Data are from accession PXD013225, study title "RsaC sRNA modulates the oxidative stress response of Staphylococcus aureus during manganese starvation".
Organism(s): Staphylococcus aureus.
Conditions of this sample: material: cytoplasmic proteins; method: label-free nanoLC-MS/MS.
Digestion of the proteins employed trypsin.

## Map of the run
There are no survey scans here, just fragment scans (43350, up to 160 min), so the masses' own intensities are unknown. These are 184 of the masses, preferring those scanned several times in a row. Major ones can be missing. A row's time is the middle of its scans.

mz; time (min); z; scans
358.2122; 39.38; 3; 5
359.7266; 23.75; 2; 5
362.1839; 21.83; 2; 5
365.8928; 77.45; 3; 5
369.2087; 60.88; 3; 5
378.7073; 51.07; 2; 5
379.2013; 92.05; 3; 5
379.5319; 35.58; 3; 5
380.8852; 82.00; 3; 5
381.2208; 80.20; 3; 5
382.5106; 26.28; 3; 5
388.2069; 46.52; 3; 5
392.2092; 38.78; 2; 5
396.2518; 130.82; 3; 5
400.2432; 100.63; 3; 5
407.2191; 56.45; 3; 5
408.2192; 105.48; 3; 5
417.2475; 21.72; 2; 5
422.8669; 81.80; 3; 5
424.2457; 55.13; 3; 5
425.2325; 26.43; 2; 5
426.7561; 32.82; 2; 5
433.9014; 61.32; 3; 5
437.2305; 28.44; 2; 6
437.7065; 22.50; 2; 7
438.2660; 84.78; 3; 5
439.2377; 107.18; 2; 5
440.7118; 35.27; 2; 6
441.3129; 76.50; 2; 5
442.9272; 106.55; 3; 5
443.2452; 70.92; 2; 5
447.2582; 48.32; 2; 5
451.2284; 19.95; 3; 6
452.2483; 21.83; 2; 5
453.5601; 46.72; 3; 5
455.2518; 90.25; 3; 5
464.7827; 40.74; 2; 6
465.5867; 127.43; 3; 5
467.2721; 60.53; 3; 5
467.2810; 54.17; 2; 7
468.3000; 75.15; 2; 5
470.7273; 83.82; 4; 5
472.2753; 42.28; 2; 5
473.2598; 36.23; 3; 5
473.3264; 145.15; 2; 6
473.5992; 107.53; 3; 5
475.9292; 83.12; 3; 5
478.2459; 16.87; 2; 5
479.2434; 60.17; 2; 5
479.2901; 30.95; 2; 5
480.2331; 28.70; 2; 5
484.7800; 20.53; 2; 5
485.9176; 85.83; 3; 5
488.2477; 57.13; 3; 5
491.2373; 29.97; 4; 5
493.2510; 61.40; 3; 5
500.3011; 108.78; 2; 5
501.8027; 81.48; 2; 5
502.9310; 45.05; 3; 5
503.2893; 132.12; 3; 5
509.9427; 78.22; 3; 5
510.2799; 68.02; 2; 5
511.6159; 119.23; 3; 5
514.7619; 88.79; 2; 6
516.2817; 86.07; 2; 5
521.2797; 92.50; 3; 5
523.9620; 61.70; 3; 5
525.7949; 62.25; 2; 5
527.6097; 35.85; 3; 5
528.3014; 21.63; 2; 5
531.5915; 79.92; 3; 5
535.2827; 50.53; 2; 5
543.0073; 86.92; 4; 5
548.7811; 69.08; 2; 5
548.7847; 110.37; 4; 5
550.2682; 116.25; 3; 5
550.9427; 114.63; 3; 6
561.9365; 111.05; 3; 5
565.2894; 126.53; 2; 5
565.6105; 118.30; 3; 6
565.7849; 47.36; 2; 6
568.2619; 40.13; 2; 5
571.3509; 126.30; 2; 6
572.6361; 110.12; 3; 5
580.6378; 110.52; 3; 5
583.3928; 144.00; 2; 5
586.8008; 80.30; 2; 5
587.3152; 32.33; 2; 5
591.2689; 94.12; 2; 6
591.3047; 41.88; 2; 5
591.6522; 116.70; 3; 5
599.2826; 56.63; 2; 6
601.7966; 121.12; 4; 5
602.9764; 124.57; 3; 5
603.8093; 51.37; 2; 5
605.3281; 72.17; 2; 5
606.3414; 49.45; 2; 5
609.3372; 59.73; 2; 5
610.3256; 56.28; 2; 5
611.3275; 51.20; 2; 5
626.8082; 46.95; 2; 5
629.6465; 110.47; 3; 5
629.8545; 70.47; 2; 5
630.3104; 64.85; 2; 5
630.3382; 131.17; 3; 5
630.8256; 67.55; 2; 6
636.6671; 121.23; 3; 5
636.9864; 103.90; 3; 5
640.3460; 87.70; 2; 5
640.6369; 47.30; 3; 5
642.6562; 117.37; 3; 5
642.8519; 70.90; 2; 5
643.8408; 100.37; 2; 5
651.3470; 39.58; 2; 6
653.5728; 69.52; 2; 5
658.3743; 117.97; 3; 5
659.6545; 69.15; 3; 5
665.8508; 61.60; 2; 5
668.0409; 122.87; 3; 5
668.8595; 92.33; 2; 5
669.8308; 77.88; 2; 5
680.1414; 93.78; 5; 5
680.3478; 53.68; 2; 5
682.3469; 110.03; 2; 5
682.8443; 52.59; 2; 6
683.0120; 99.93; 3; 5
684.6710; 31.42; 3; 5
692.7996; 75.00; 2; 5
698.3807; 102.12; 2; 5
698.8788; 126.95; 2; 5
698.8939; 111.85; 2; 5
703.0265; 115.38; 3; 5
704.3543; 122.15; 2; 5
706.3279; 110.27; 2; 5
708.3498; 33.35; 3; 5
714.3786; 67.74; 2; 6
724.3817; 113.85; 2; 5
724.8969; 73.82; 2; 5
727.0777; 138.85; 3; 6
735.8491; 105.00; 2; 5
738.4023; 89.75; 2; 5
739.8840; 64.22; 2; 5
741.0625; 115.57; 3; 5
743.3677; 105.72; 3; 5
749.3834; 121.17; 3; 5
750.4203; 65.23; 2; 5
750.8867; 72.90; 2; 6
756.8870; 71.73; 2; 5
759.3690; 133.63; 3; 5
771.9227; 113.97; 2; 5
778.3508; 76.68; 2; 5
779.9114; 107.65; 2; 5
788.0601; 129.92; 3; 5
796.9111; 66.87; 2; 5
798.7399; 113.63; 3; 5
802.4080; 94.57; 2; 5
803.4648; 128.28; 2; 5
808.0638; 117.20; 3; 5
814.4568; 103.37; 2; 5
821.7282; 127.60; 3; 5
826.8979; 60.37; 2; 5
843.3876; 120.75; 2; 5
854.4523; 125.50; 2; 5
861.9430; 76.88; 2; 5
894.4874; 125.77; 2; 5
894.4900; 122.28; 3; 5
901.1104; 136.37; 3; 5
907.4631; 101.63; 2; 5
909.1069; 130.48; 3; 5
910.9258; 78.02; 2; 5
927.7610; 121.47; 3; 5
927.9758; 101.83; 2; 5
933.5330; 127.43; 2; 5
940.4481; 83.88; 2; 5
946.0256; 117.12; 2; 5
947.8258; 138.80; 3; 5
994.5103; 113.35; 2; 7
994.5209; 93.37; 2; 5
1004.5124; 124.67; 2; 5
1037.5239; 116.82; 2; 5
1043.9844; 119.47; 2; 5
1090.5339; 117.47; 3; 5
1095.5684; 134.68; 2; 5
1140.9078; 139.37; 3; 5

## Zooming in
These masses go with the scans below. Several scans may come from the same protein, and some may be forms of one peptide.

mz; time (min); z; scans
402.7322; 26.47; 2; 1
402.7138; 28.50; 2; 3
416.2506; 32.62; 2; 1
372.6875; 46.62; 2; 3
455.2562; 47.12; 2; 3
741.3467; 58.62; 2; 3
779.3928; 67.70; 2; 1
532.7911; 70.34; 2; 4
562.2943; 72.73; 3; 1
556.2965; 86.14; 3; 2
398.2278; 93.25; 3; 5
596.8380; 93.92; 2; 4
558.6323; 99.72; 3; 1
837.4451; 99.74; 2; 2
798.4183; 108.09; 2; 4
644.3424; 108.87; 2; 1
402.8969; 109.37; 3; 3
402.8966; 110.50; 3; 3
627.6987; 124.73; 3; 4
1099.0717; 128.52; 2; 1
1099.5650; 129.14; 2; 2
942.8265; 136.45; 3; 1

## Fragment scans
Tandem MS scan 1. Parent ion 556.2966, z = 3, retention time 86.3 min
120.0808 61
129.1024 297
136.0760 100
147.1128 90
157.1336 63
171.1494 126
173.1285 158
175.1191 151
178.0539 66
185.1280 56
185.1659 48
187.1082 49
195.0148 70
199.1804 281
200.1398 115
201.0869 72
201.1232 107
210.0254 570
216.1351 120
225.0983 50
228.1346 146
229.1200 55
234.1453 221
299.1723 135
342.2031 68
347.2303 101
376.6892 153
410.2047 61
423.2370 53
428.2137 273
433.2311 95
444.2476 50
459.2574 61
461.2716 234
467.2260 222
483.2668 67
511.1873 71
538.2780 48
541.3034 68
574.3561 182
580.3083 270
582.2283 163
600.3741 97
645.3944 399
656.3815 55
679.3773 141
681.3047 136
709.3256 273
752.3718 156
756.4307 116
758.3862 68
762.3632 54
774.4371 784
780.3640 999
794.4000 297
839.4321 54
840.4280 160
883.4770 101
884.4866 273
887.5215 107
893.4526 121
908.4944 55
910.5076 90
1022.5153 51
Peak identities: 147.1128 = y1 +K, 234.1453 = y2 +S, 347.2303 = y3 +I, 461.2716 = y4 +N, 574.3561 = y5 +I, 645.3944 = y6 +A, 774.4371 = y7 +E, 887.5215 = y8 +I, 423.2370 = b4, 709.3256 = b7 +N(deam)GN, 780.3640 = b8 +A, 893.4526 = b9 +I, 129.1024 = y1-H2O, 216.1351 = y2-H2O, 444.2476 = y4-NH3, 756.4307 = y7-H2O, 762.3632 = b8-H2O, 752.3718 = b15-NH3++, 171.1494 = a2, 157.1336 = internal AI-CO, 173.1285 = internal IS-CO, 185.1280 = internal AI, 187.1082 = internal VS, 200.1398 = internal IN-CO, 201.0869 = internal EA, 201.1232 = internal IS, 225.0983 = internal SH, 228.1346 = internal IN, 299.1723 = internal NAI, 428.2137 = internal NAIE
Leading candidate: VVSHN(deam)GNAIEAINISK, probability 65% or VVSHNGN(deam)AIEAINISK, probability 30%
These differ only in where the modification sits.

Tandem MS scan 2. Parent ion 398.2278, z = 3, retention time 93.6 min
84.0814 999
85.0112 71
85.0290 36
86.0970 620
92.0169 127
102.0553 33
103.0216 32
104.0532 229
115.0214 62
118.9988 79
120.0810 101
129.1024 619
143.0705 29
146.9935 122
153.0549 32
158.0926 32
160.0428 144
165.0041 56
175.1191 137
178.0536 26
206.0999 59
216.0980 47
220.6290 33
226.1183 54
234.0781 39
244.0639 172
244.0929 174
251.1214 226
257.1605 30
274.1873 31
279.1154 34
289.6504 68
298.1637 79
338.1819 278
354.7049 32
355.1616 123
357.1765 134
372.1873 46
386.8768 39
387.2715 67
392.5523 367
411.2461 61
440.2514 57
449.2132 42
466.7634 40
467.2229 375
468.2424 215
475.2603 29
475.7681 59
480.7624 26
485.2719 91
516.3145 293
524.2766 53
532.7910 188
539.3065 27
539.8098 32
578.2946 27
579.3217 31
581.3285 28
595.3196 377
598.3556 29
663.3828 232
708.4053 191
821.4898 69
Peak identities: 175.1191 = y1 +R, 338.1819 = y2 +Y, 467.2229 = y3 +E, 595.3196 = y4 +K, 298.1637 = y4++, 708.4053 = y5 +I, 354.7049 = y5++, 821.4898 = y6 +I, 411.2461 = y6++, 475.7681 = y7++ +E, 532.7910 = y8++ +N, 372.1873 = b3 +KNE, 485.2719 = b4 +I, 598.3556 = b5 +I, 158.0926 = y1-NH3, 449.2132 = y3-H2O, 578.2946 = y4-NH3, 289.6504 = y4-NH3++, 466.7634 = y7-H2O++, 524.2766 = y8-NH3++, 226.1183 = b2-NH3, 355.1616 = b3-NH3, 468.2424 = b4-NH3, 581.3285 = b5-NH3, 392.5523 = parent-NH3+++, 216.0980 = internal NE-CO, 244.0929 = internal NE, 357.1765 = internal NEI, 84.0814 = K-NH3 immonium, 86.0970 = L/I immonium, 102.0553 = E immonium
Leading candidate: KNEIIKEYR, probability 99%

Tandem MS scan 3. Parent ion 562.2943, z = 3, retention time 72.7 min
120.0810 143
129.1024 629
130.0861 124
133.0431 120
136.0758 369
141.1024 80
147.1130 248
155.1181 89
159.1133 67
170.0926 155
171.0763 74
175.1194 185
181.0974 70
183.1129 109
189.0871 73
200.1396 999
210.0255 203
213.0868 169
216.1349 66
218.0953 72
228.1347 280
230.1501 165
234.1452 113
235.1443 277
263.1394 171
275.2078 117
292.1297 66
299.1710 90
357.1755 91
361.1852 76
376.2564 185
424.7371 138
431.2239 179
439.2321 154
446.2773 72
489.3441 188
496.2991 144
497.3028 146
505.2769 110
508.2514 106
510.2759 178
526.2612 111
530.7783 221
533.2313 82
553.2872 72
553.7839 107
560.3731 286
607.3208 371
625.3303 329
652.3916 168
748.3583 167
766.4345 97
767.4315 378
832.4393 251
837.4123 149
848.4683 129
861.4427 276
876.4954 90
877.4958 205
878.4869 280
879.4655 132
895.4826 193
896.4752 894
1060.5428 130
Peak identities: 147.1130 = y1 +K, 275.2078 = y2 +K, 376.2564 = y3 +T, 489.3441 = y4 +I, 560.3731 = y5 +A, 848.4683 = y7 +C(cam)Q, 424.7371 = y7++, 1060.5428 = y9 +PD, 530.7783 = y9++, 189.0871 = b2 +ST, 439.2321 = b4 +LH, 526.2612 = b5 +S, 625.3303 = b6 +V, 837.4123 = b8 +PD, 129.1024 = y1-H2O, 130.0861 = y1-NH3, 171.0763 = b2-H2O, 508.2514 = b5-H2O, 607.3208 = b6-H2O, 133.0431 = C(cam) immonium
Leading candidate: STLHSVPDC(cam)QAITKK, probability 99%
Further peaks fit a co-eluting peptide: NIENGVAHIR (2+), giving 175.1194 = y1, 228.1347 = b2, 357.1755 = b3, 496.2991 = y4, 652.3916 = y6, 766.4345 = y7

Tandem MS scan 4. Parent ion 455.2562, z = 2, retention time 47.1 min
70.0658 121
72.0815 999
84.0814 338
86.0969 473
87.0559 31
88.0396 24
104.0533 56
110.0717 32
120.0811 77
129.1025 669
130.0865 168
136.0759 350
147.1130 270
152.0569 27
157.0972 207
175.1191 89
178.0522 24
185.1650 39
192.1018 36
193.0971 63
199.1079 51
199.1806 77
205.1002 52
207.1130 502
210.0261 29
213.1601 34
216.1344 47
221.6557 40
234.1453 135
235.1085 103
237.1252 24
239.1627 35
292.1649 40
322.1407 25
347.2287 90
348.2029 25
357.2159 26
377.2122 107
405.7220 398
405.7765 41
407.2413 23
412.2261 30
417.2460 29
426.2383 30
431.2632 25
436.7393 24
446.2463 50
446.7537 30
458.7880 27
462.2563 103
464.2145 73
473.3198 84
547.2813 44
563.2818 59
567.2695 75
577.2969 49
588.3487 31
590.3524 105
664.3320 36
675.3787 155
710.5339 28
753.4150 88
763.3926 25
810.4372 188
Peak identities: 147.1130 = y1 +K, 234.1453 = y2 +S, 347.2287 = y3 +I, 462.2563 = y4 +D, 590.3524 = y5 +K, 753.4150 = y6 +Y, 377.2122 = y6++, 810.4372 = y7 +G, 405.7220 = y7++, 157.0972 = b2 +VG, 563.2818 = b5 +YKD, 763.3926 = b7 +IS, 130.0865 = y1-NH3, 216.1344 = y2-H2O, 129.1025 = a2, 292.1649 = a3, 446.2463 = parent-H2O++, 357.2159 = internal KDI, 464.2145 = internal GYKD, 72.0815 = V immonium, 84.0814 = K-NH3 immonium, 86.0969 = L/I immonium, 88.0396 = D immonium, 136.0759 = Y immonium
Leading candidate: VGYKDISK, probability 99%

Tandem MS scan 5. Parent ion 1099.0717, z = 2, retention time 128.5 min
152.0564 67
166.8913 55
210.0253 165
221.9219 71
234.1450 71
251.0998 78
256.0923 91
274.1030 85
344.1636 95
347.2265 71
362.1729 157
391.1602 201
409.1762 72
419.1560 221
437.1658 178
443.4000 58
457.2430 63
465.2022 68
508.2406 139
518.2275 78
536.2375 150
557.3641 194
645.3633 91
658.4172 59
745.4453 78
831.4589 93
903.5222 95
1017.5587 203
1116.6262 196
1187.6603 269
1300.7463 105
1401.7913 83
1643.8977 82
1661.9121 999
Peak identities: 234.1450 = y2 +SK, 347.2265 = y3 +L, 557.3641 = y5 +PI, 658.4172 = y6 +T, 745.4453 = y7 +S, 903.5222 = y9 +GT, 1017.5587 = y10 +N, 1116.6262 = y11 +V, 1187.6603 = y12 +A, 1300.7463 = y13 +I, 1401.7913 = y14 +T, 1661.9121 = y16 +PY, 831.4589 = y16++, 274.1030 = b3 +ADS, 437.1658 = b4 +Y, 536.2375 = b5 +V, 1643.8977 = y16-H2O, 256.0923 = b3-H2O, 419.1560 = b4-H2O, 518.2275 = b5-H2O, 508.2406 = a5, 362.1729 = internal PYT, 645.3633 = internal PYTIAV
Leading candidate: ADSYVPYTIAVNGTSTPILSK, probability 99%

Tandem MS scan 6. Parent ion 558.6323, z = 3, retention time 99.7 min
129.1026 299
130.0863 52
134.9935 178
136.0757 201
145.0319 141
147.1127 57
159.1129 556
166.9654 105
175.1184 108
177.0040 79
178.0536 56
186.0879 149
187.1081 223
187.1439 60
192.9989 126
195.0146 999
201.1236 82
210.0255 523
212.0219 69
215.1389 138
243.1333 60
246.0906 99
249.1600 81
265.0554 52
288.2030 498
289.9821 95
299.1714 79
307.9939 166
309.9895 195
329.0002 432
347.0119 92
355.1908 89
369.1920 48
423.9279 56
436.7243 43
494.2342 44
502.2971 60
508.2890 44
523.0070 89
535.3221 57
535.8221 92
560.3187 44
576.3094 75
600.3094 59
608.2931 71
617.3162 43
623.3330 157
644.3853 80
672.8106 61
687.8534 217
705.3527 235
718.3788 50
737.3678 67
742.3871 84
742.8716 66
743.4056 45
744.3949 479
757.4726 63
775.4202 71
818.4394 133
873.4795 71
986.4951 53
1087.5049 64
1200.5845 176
Peak identities: 175.1184 = y1 +R, 288.2030 = y2 +L, 502.2971 = y4 +VD, 617.3162 = y5 +D, 718.3788 = y6 +T, 623.3330 = y11++, 687.8534 = y12++ +E, 744.3949 = y13++ +L, 187.1081 = b2 +SV, 600.3094 = y5-NH3, 159.1129 = a2
Leading candidate: SVLESNRGITDVDLR, probability 99%

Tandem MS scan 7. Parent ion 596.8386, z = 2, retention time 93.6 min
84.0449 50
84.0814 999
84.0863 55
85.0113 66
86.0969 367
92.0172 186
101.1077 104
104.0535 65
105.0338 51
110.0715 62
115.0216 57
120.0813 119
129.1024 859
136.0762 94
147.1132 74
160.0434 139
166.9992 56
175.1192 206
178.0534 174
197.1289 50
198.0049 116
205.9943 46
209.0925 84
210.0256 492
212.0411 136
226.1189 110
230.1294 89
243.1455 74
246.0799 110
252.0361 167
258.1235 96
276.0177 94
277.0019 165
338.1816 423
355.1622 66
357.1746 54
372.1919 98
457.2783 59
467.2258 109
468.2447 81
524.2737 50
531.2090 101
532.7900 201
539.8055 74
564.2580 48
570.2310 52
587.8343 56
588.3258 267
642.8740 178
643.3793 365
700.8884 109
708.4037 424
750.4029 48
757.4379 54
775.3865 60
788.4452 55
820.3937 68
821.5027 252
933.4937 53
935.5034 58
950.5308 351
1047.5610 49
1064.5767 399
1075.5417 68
Same neutral mass as scan 2, at another charge and at about the same time. Recurring here: that scan's b3, y1, y2, y3, y5 and y8++.
Peak identities: 175.1192 = y1 +R, 338.1816 = y2 +Y, 467.2258 = y3 +E, 708.4037 = y5 +IK, 950.5308 = y7 +EI, 1064.5767 = y8 +N, 532.7900 = y8++, 243.1455 = b2 +KN, 372.1919 = b3 +E, 524.2737 = y8-NH3++, 226.1189 = b2-NH3, 355.1622 = b3-NH3, 468.2447 = b4-NH3, 101.1077 = a1, 587.8343 = parent-H2O++, 588.3258 = parent-NH3++, 357.1746 = internal NEI, 84.0449 = E-H2O immonium, 84.0814 = K-NH3 immonium, 86.0969 = L/I immonium, 136.0762 = Y immonium
Leading candidate: KNEIIKEYR, probability 99%

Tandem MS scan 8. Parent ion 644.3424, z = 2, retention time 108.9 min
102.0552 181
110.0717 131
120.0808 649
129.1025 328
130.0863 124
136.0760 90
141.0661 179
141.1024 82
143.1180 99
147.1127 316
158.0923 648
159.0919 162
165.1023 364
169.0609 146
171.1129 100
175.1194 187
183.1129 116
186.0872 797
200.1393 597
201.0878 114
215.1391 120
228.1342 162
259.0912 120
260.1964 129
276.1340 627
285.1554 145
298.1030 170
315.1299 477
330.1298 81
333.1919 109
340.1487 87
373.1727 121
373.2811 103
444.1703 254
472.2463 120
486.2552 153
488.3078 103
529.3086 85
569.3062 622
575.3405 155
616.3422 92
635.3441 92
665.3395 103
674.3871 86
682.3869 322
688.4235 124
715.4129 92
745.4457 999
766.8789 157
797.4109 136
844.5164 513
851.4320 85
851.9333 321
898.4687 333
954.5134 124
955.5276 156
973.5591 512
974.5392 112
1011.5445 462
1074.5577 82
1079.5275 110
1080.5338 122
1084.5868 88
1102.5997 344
Peak identities: 147.1127 = y1 +K, 260.1964 = y2 +I, 373.2811 = y3 +I, 488.3078 = y4 +D, 575.3405 = y5 +S, 688.4235 = y6 +L, 745.4457 = y7 +G, 844.5164 = y8 +V, 973.5591 = y9 +E, 1102.5997 = y10 +E, 186.0872 = b2 +NA, 315.1299 = b3 +E, 444.1703 = b4 +E, 129.1025 = y1-H2O, 130.0863 = y1-NH3, 1084.5868 = y10-H2O, 169.0609 = b2-NH3, 298.1030 = b3-NH3, 158.0923 = a2, 635.3441 = parent-H2O++, 143.1180 = internal GL-CO, 171.1129 = internal GL, 201.0878 = internal AE, 259.0912 = internal EE, 330.1298 = internal AEE, 373.1727 = internal GLSD, 102.0552 = E immonium
Leading candidate: NAEEVGLSDIIK, probability 99%

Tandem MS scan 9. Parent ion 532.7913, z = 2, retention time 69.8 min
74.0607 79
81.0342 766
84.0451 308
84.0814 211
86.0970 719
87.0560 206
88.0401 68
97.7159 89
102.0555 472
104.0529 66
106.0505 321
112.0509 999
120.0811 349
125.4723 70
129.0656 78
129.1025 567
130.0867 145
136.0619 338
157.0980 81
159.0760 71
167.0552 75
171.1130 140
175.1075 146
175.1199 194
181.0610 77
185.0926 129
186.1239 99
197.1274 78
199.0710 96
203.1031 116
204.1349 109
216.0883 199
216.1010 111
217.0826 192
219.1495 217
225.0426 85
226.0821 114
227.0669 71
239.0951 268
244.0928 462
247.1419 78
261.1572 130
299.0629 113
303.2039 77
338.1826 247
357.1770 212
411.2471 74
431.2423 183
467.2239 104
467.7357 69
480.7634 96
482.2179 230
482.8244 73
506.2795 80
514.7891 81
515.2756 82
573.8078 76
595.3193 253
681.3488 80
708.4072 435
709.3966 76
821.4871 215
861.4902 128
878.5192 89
Compared with scan 2, the neutral mass is about 128.09 Da lighter. Recurring here: that scan's y1, y2, y3, y4, y5, y6 and y6++. Shifted by that mass: scan 2's b3 to 244.0928 (b2 here), b4 to 357.1770 (b3 here).
Peak identities: 175.1199 = y1 +R, 338.1826 = y2 +Y, 467.2239 = y3 +E, 595.3193 = y4 +K, 708.4072 = y5 +I, 821.4871 = y6 +I, 411.2471 = y6++, 244.0928 = b2 +NE, 357.1770 = b3 +I, 226.0821 = b2-H2O, 227.0669 = b2-NH3, 87.0560 = a1, 216.1010 = a2, 84.0451 = E-H2O immonium, 84.0814 = K-NH3 immonium, 86.0970 = L/I immonium, 102.0555 = E immonium
Leading candidate: NEIIKEYR, probability 99%

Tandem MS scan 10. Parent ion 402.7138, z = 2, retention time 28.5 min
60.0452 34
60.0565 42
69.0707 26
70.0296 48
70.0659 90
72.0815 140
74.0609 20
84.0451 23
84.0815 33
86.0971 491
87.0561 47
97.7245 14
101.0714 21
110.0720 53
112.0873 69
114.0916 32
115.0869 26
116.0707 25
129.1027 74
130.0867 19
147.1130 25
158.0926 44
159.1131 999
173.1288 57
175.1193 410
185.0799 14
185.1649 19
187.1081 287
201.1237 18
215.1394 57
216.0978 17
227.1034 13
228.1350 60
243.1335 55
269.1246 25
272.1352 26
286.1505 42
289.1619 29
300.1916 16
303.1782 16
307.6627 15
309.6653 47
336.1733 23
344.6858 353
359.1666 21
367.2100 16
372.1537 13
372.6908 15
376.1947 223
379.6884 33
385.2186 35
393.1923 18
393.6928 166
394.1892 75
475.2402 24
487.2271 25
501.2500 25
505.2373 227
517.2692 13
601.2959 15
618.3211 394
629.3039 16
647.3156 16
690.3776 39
Compared with scan 6, this peptide measures about 869.46 Da lighter. Shared peaks include that scan's b2 and y1. Shifted by that mass, divided by the ion's charge: scan 6's y13++ to 309.6653 (y5++ here).
Peak identities: 175.1193 = y1 +R, 289.1619 = y2 +N, 376.1947 = y3 +S, 505.2373 = y4 +E, 618.3211 = y5 +L, 309.6653 = y5++, 187.1081 = b2 +SV, 300.1916 = b3 +L, 158.0926 = y1-NH3, 272.1352 = y2-NH3, 359.1666 = y3-NH3, 487.2271 = y4-H2O, 601.2959 = y5-NH3, 60.0452 = a1, 159.1131 = a2, 215.1394 = internal LE-CO, 243.1335 = internal LE, 72.0815 = V immonium, 84.0451 = E-H2O immonium, 86.0971 = L/I immonium, 87.0561 = N immonium, 112.0873 = R-NH3 immonium
Leading candidate: SVLESNR, probability 99%

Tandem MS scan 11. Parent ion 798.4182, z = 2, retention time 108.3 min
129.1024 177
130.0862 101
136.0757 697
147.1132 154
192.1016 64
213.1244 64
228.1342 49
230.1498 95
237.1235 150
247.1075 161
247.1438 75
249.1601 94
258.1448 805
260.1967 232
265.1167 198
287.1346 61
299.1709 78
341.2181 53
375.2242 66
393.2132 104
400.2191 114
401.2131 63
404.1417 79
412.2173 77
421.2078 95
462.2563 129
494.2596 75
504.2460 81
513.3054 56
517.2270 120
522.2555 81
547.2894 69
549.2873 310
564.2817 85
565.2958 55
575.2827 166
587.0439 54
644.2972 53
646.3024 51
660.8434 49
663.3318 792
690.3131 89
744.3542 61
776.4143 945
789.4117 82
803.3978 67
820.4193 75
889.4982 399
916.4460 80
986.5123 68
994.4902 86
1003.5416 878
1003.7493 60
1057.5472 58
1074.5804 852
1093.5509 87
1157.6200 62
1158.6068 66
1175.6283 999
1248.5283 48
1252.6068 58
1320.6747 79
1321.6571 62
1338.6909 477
Peak identities: 147.1132 = y1 +K, 260.1967 = y2 +I, 375.2242 = y3 +D, 462.2563 = y4 +S, 549.2873 = y5 +S, 663.3318 = y6 +N, 776.4143 = y7 +I, 889.4982 = y8 +L, 1003.5416 = y9 +N, 1074.5804 = y10 +A, 1175.6283 = y11 +T, 1338.6909 = y12 +Y, 258.1448 = b3 +SGI, 421.2078 = b4 +Y, 522.2555 = b5 +T, 820.4193 = b8 +ANL, 129.1024 = y1-H2O, 130.0862 = y1-NH3, 646.3024 = y6-NH3, 986.5123 = y9-NH3, 1057.5472 = y10-NH3, 1157.6200 = y11-H2O, 1158.6068 = y11-NH3, 1320.6747 = y12-H2O, 1321.6571 = y12-NH3, 660.8434 = y12-H2O++, 504.2460 = b5-H2O, 575.2827 = b6-H2O, 690.3131 = b7-NH3, 803.3978 = b8-NH3, 230.1498 = a3, 393.2132 = a4, 494.2596 = a5, 789.4117 = parent-H2O++, 228.1342 = internal NL, 237.1235 = internal YT-CO, 247.1075 = internal YT-H2O, 265.1167 = internal YT, 287.1346 = internal TAN, 299.1709 = internal ANL, 341.2181 = internal NLI, 400.2191 = internal TANL, 404.1417 = internal NSSD, 136.0757 = Y immonium
Leading candidate: SGIYTANLINSSDIK, probability 99%

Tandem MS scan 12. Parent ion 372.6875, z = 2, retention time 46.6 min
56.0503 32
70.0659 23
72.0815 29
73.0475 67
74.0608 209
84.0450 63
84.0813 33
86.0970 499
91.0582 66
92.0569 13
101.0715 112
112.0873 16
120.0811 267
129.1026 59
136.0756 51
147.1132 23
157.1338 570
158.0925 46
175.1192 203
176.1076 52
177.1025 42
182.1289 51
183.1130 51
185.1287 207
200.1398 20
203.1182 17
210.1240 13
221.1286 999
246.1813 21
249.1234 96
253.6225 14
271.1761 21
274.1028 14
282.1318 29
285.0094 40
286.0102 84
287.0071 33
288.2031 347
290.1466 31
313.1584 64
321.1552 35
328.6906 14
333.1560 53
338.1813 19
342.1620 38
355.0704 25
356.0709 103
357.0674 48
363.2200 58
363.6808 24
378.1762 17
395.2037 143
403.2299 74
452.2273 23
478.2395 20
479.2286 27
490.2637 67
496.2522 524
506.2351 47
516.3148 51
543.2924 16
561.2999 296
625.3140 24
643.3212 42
Peak identities: no ion series assigned
Leading candidate: no peptide assigned

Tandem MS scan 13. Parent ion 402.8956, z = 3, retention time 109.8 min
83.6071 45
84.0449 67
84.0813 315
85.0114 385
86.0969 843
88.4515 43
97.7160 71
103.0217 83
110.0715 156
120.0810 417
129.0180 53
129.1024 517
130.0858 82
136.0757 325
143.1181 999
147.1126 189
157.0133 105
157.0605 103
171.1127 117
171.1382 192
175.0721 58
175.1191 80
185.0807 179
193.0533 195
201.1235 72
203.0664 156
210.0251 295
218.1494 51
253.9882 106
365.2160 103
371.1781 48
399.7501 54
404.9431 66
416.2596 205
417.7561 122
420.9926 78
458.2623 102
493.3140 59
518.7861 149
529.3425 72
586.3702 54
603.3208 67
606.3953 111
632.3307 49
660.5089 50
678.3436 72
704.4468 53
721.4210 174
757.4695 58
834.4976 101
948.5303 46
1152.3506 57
Peak identities: 147.1126 = y1 +K, 218.1494 = y2 +A, 365.2160 = y3 +F, 493.3140 = y4 +K, 606.3953 = y5 +L, 721.4210 = y6 +D, 834.4976 = y7 +L, 417.7561 = y7++, 518.7861 = y9++ +SD, 171.1127 = b2 +GI, 129.1024 = y1-H2O, 130.0858 = y1-NH3, 201.1235 = y2-NH3, 143.1181 = a2, 175.0721 = internal SD-CO, 203.0664 = internal SD, 84.0813 = K-NH3 immonium, 86.0969 = L/I immonium, 120.0810 = F immonium
Leading candidate: GISDLDLKFAK, probability 99%

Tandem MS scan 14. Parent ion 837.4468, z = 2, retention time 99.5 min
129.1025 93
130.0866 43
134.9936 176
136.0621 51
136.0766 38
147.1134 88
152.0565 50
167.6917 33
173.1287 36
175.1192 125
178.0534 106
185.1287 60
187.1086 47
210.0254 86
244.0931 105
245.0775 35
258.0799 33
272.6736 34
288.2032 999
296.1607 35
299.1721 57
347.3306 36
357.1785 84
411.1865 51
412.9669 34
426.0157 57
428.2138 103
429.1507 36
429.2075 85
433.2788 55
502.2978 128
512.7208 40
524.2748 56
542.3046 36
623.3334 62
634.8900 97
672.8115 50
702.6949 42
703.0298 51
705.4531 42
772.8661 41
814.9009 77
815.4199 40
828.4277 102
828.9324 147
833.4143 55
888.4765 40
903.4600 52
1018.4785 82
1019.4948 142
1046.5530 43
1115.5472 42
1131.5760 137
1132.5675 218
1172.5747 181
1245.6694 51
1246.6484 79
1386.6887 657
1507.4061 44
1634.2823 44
Same neutral mass as scan 6, at another charge and at about the same time. Recurring here: that scan's b2, y1, y2, y4 and y11++.
Peak identities: 175.1192 = y1 +R, 288.2032 = y2 +L, 502.2978 = y4 +VD, 888.4765 = y8, 1245.6694 = y11 +SNR, 623.3334 = y11++, 187.1086 = b2 +SV, 1172.5747 = b11, 1386.6887 = b13 +VD, 828.4277 = parent-H2O++, 828.9324 = parent-NH3++
Leading candidate: SVLESNRGITDVDLR, probability 90%

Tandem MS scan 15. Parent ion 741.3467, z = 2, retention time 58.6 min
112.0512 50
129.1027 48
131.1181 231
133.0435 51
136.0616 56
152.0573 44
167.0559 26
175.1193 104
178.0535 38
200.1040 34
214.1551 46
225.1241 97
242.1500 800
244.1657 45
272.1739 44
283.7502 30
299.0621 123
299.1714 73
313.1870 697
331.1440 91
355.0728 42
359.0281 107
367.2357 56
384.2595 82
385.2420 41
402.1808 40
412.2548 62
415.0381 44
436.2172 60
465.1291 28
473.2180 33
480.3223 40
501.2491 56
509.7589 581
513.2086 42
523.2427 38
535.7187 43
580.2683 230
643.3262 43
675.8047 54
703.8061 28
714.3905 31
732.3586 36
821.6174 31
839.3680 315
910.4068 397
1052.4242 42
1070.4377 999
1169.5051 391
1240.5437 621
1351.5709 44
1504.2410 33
Peak identities: 175.1193 = y1 +R, 436.2172 = y4 +SSS, 523.2427 = y5 +S, 580.2683 = y6 +G, 839.3680 = y8 +VC(cam), 910.4068 = y9 +A, 1070.4377 = y10 +C(cam), 535.7187 = y10++, 1169.5051 = y11 +V, 1240.5437 = y12 +A, 242.1500 = b2 +LQ, 313.1870 = b3 +A, 412.2548 = b4 +V, 643.3262 = b6 +C(cam)A, 1052.4242 = y10-H2O, 1351.5709 = y13-NH3, 675.8047 = y13-H2O++, 225.1241 = b2-NH3, 214.1551 = a2, 384.2595 = a4, 200.1040 = internal QA, 299.1714 = internal QAV, 331.1440 = internal AVC(cam), 402.1808 = internal AVC(cam)A, 133.0435 = C(cam) immonium
Leading candidate: LQAVC(cam)AVC(cam)GSSSSR, probability 99%

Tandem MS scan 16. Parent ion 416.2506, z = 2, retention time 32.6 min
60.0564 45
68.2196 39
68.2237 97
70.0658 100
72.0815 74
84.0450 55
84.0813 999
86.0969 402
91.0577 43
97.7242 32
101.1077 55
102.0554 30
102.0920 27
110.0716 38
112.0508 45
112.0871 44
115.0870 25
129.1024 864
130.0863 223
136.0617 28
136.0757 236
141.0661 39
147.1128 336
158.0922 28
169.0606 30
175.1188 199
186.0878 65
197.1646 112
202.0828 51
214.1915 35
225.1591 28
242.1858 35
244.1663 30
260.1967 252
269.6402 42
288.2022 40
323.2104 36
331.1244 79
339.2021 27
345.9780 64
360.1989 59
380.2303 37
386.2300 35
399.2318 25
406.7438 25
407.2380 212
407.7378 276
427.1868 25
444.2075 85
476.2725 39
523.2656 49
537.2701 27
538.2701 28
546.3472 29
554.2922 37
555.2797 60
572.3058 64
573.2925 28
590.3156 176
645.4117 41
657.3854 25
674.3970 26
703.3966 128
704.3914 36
Peak identities: 147.1128 = y1 +K, 260.1967 = y2 +L, 476.2725 = y4 +ES, 590.3156 = y5 +N, 703.3966 = y6 +I, 242.1858 = b2 +KI, 572.3058 = b5 +NES, 129.1024 = y1-H2O, 130.0863 = y1-NH3, 573.2925 = y5-NH3, 225.1591 = b2-NH3, 339.2021 = b3-NH3, 554.2922 = b5-H2O, 555.2797 = b5-NH3, 101.1077 = a1, 214.1915 = a2, 407.7378 = parent-NH3++, 331.1244 = internal NES, 444.2075 = internal INES, 84.0450 = E-H2O immonium, 84.0813 = K-NH3 immonium, 86.0969 = L/I immonium, 102.0554 = E immonium
Leading candidate: KINESLK, probability 45% or KINDTLK, probability 30%
Another sequence also explains some of the peaks.

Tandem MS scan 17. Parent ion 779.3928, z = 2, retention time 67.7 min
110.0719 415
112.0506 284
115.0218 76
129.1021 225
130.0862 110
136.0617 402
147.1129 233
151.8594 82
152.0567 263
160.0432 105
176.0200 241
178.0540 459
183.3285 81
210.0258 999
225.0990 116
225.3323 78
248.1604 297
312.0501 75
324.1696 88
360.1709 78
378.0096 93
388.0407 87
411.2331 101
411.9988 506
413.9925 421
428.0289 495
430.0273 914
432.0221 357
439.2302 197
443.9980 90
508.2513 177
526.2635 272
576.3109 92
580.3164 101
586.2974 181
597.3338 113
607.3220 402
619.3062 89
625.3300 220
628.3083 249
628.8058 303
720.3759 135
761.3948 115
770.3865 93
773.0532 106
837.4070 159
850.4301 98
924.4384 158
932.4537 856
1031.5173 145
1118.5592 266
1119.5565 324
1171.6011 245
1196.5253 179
Peak identities: 147.1129 = y1 +K, 248.1604 = y2 +T, 720.3759 = y6, 932.4537 = y8 +PD, 1031.5173 = y9 +V, 1118.5592 = y10 +S, 628.3083 = y11++ +H, 439.2302 = b4, 526.2635 = b5 +S, 625.3300 = b6 +V, 837.4070 = b8 +PD, 1196.5253 = b11 +C(cam)QA, 129.1021 = y1-H2O, 130.0862 = y1-NH3, 619.3062 = y11-H2O++, 508.2513 = b5-H2O, 607.3220 = b6-H2O, 411.2331 = a4, 597.3338 = a6, 770.3865 = parent-NH3++, 110.0719 = H immonium, 628.8058 = y11++ M+1, 1119.5565 = y10 M+1
Leading candidate: STLHSVPDC(cam)QAITK isolated at M+1, probability 99%

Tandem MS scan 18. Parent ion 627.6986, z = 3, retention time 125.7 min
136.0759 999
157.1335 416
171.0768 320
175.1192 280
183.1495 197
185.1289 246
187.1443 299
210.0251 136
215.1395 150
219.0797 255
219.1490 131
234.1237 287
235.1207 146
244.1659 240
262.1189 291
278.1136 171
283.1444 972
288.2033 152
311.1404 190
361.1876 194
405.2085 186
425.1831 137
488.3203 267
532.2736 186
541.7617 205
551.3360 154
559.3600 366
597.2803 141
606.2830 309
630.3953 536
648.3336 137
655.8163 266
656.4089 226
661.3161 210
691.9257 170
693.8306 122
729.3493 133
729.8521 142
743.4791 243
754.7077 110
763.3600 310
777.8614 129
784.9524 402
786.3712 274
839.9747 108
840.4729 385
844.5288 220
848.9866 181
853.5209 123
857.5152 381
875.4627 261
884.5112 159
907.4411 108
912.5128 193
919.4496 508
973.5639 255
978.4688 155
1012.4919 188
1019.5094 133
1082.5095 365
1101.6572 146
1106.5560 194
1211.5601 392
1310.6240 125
Peak identities: 175.1192 = y1 +R, 288.2033 = y2 +I, 488.3203 = y4 +SL, 559.3600 = y5 +A, 630.3953 = y6 +A, 743.4791 = y7 +L, 844.5288 = y8 +T, 973.5639 = y9 +E, 1101.6572 = y10 +K, 551.3360 = y10++, 656.4089 = y12++ +PI, 691.9257 = y13++ +A, 784.9524 = y15++ +GE, 848.9866 = y16++ +Q, 884.5112 = y17++ +A, 185.1289 = b2 +LA, 839.9747 = y16-H2O++, 840.4729 = y16-NH3++, 157.1335 = a2
Leading candidate: LAQGEAPIKETLAASLIR, probability 99%
Further peaks fit a co-eluting peptide: FYNFVEYGVDKDTER (3+), giving 311.1404 = b2, 405.2085 = y3, 425.1831 = b3, 648.3336 = y5, 763.3600 = y6, 919.4496 = y8, 1082.5095 = y9, 1211.5601 = y10, 1310.6240 = y11

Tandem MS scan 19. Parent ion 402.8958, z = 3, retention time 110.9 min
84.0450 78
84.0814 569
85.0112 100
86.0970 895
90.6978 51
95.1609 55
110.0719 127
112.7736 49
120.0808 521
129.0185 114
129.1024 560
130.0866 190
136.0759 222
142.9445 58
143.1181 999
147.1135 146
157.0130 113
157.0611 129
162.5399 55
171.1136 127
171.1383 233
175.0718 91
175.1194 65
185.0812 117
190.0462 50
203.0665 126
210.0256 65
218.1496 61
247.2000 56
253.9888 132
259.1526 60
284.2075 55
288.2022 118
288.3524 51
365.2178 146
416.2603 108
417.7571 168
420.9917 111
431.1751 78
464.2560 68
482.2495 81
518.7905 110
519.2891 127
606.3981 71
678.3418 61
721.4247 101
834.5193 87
Same precursor as scan 13. Shared peaks include scan 13's b2, y1, y2, y3, y5, y6, y7++ and y9++.
Peak identities: 147.1135 = y1 +K, 218.1496 = y2 +A, 365.2178 = y3 +F, 606.3981 = y5 +LK, 721.4247 = y6 +D, 834.5193 = y7 +L, 417.7571 = y7++, 518.7905 = y9++ +SD, 171.1136 = b2 +GI, 129.1024 = y1-H2O, 130.0866 = y1-NH3, 143.1181 = a2, 175.0718 = internal SD-CO, 203.0665 = internal SD, 431.1751 = internal SDLD, 84.0814 = K-NH3 immonium, 86.0970 = L/I immonium, 120.0808 = F immonium, 519.2891 = y9++ M+1
Leading candidate: GISDLDLKFAK, probability 99%

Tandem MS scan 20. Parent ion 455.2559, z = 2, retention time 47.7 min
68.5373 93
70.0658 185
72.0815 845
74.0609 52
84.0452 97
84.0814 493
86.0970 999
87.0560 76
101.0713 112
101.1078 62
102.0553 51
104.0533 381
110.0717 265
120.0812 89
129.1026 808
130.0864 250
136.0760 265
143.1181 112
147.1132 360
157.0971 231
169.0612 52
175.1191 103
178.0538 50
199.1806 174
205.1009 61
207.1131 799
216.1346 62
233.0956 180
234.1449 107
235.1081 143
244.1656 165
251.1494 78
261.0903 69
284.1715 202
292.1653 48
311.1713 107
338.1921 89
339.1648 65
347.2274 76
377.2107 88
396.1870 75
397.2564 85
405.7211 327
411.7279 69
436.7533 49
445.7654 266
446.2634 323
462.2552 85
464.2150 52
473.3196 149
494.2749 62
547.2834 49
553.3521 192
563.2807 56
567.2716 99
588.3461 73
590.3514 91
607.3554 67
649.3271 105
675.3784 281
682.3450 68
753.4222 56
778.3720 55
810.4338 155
The same precursor as scan 4. Recurring here: that scan's y1, y2, y3, y4, y5, y6++, y7 and y7++.
Peak identities: 147.1132 = y1 +K, 234.1449 = y2 +S, 347.2274 = y3 +I, 462.2552 = y4 +D, 590.3514 = y5 +K, 377.2107 = y6++ +Y, 810.4338 = y7 +G, 405.7211 = y7++, 157.0971 = b2 +VG, 563.2807 = b5 +YKD, 130.0864 = y1-NH3, 216.1346 = y2-H2O, 129.1026 = a2, 292.1653 = a3, 464.2150 = internal GYKD, 72.0815 = V immonium, 84.0814 = K-NH3 immonium, 86.0970 = L/I immonium, 101.1078 = K immonium, 136.0760 = Y immonium
Leading candidate: VGYKDISK, probability 99%

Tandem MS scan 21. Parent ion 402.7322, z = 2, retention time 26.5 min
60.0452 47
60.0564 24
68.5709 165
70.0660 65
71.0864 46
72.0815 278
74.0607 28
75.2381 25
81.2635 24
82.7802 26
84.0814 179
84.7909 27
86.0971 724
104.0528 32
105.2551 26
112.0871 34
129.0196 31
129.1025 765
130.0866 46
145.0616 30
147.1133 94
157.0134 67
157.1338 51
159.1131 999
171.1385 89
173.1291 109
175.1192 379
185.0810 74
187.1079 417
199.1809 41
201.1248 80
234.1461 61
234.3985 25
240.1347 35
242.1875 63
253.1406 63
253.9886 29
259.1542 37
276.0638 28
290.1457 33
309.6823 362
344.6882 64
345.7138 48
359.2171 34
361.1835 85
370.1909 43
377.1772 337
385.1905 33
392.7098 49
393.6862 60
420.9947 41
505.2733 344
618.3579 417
Peak identities: 175.1192 = y1 +R, 290.1457 = y2 +D, 377.1772 = y3 +S, 505.2733 = y4 +K, 253.1406 = y4++, 618.3579 = y5 +L, 309.6823 = y5++, 359.2171 = y6++ +V, 187.1079 = b2 +SV, 60.0452 = a1, 159.1131 = a2, 242.1875 = internal LK, 72.0815 = V immonium, 84.0814 = K-NH3 immonium, 86.0971 = L/I immonium, 112.0871 = R-NH3 immonium
Leading candidate: SVLKSDR, probability 99%

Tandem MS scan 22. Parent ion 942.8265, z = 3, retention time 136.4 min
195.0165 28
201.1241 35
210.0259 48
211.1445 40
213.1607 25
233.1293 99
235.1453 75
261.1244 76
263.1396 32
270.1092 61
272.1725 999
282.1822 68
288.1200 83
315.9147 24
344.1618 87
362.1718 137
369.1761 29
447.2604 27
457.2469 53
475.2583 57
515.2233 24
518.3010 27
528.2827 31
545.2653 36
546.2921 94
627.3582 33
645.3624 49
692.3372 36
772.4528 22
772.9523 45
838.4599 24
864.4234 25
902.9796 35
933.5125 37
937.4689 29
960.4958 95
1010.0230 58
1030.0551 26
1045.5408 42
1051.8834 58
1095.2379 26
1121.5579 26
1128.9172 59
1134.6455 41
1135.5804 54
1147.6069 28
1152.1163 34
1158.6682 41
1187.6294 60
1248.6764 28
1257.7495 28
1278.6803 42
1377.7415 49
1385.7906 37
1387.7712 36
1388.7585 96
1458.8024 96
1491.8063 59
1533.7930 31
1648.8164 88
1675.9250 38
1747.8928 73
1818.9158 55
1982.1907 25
Peak identities: 272.1725 = y2 +PR, 545.2653 = y5 +TGD, 692.3372 = y6 +F, 933.5125 = y8 +LK, 1135.5804 = y10 +SD, 1248.6764 = y11 +L, 1458.8024 = y13 +PI, 1747.8928 = y16 +TST, 902.9796 = y17++ +G, 960.4958 = y18++ +N(deam), 1010.0230 = y19++ +V, 1045.5408 = y20++ +A, 263.1396 = b2 +YV, 235.1453 = a2, 201.1241 = internal LS, 211.1445 = internal PI, 233.1293 = internal PY-CO, 261.1244 = internal PY, 270.1092 = internal GDP, 344.1618 = internal PYT-H2O, 362.1718 = internal PYT, 475.2583 = internal PYTI, 546.2921 = internal PYTIA, 645.3624 = internal PYTIAV
Leading candidate: YVPYTIAVN(deam)GTSTPILSDLKFTGDPR, probability 98%

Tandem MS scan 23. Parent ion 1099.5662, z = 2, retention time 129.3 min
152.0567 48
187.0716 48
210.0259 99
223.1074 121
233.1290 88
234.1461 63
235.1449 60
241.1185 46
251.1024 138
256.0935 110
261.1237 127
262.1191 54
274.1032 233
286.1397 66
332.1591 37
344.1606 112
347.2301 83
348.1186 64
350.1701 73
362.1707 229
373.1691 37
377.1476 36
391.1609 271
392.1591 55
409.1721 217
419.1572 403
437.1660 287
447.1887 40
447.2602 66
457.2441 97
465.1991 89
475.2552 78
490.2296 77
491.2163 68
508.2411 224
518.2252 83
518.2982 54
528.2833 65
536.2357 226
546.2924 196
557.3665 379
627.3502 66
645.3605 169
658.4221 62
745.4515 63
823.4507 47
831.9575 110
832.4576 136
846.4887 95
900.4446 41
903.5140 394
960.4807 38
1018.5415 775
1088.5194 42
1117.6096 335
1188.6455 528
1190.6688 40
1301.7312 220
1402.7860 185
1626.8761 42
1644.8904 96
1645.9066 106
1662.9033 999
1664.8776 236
Relative to scan 5, this peptide measures about 0.99 Da heavier. Recurring here: that scan's b4, b5, y2, y3, y5, y6, y7 and y9. Shifted by that mass: that scan's y10 to 1018.5415, y11 to 1117.6096, y12 to 1188.6455, y13 to 1301.7312, y14 to 1402.7860.
Peak identities: 234.1461 = y2 +SK, 347.2301 = y3 +L, 557.3665 = y5 +PI, 658.4221 = y6 +T, 745.4515 = y7 +S, 846.4887 = y8 +T, 903.5140 = y9 +G, 1018.5415 = y10 +N(deam), 1117.6096 = y11 +V, 1188.6455 = y12 +A, 1301.7312 = y13 +I, 1402.7860 = y14 +T, 1662.9033 = y16 +PY, 831.9575 = y16++, 187.0716 = b2 +AD, 274.1032 = b3 +S, 437.1660 = b4 +Y, 536.2357 = b5 +V, 1644.8904 = y16-H2O, 823.4507 = y16-NH3++, 256.0935 = b3-H2O, 419.1572 = b4-H2O, 518.2252 = b5-H2O, 409.1721 = a4, 508.2411 = a5, 223.1074 = internal SY-CO, 233.1290 = internal PY-CO, 251.1024 = internal SY, 261.1237 = internal PY, 286.1397 = internal AVN(deam), 332.1591 = internal SYV-H2O, 344.1606 = internal PYT-H2O, 350.1701 = internal SYV, 362.1707 = internal PYT, 373.1691 = internal VN(deam)GT, 465.1991 = internal DSYV, 475.2552 = internal PYTI, 546.2924 = internal PYTIA, 645.3605 = internal PYTIAV, 832.4576 = y16++ M+1, 1645.9066 = y16-H2O M+1
Leading candidate: ADSYVPYTIAVN(deam)GTSTPILSK, probability 99%

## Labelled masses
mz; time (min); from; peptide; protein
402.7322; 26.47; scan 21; SVLKSDR; MAP domain-containing protein (A0ABD6JJ91)
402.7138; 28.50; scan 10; SVLESNR; MAP domain-containing protein (A0ABD6JJ91)
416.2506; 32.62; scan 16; KINESLK (only a guess); -
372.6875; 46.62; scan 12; no label; -
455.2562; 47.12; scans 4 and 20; VGYKDISK; MAP domain-containing protein (A0ABD6JJ91)
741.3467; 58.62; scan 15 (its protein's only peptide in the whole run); LQAVC(cam)AVC(cam)GSSSSR; tdk (rests on one peptide)
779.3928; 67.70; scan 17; STLHSVPDC(cam)QAITK isolated at M+1; RNA methyltransferase (A0AA40MIE7)
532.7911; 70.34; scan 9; NEIIKEYR; rpsO
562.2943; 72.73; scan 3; STLHSVPDC(cam)QAITKK; RNA methyltransferase (A0AA40MIE7)
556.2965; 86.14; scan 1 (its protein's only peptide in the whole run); VVSHN(deam)GNAIEAINISK (site uncertain); tdk (rests on one peptide)
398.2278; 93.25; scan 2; KNEIIKEYR; rpsO
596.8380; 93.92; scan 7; KNEIIKEYR; rpsO
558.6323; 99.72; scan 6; SVLESNRGITDVDLR; MAP domain-containing protein (A0ABD6JJ91)
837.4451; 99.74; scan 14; SVLESNRGITDVDLR; MAP domain-containing protein (A0ABD6JJ91)
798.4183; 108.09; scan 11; SGIYTANLINSSDIK; MAP domain-containing protein (A0ABD6JJ91)
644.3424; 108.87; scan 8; NAEEVGLSDIIK; RNA methyltransferase (A0AA40MIE7)
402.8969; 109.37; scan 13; GISDLDLKFAK; MAP domain-containing protein (A0ABD6JJ91)
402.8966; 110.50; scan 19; GISDLDLKFAK; MAP domain-containing protein (A0ABD6JJ91)
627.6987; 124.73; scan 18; LAQGEAPIKETLAASLIR; RNA methyltransferase (A0AA40MIE7)
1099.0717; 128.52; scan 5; ADSYVPYTIAVNGTSTPILSK; MAP domain-containing protein (A0ABD6JJ91)
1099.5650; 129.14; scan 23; ADSYVPYTIAVN(deam)GTSTPILSK; MAP domain-containing protein (A0ABD6JJ91)
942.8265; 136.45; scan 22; YVPYTIAVN(deam)GTSTPILSDLKFTGDPR; MAP domain-containing protein (A0ABD6JJ91)

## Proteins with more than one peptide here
- Scans 1 and 15: 2 peptides of Thymidine kinase (tdk, P65230). These scans cover residues 55-70 and 141-154 of its 199 residues.
- Scans 2, 7 and 9: 2 peptides of Small ribosomal subunit protein uS15 (rpsO, Q99UJ9). These scans cover residues 8-16 of its 89 residues.
- Scans 3, 8, 17 and 18: 4 peptides of RNA methyltransferase (QU38_13645, A0AA40MIE7). These scans cover residues 99-113, 165-182 and 269-280 of its 381 residues.
- Scans 4, 5, 6, 10, 11, 13, 14, 19, 20, 21, 22 and 23: 8 peptides of MAP domain-containing protein (GZ130_12980, A0ABD6JJ91). These scans cover residues 87-93, 198-212, 235-249, 375-408, 477-497 and 524-534 of its 584 residues.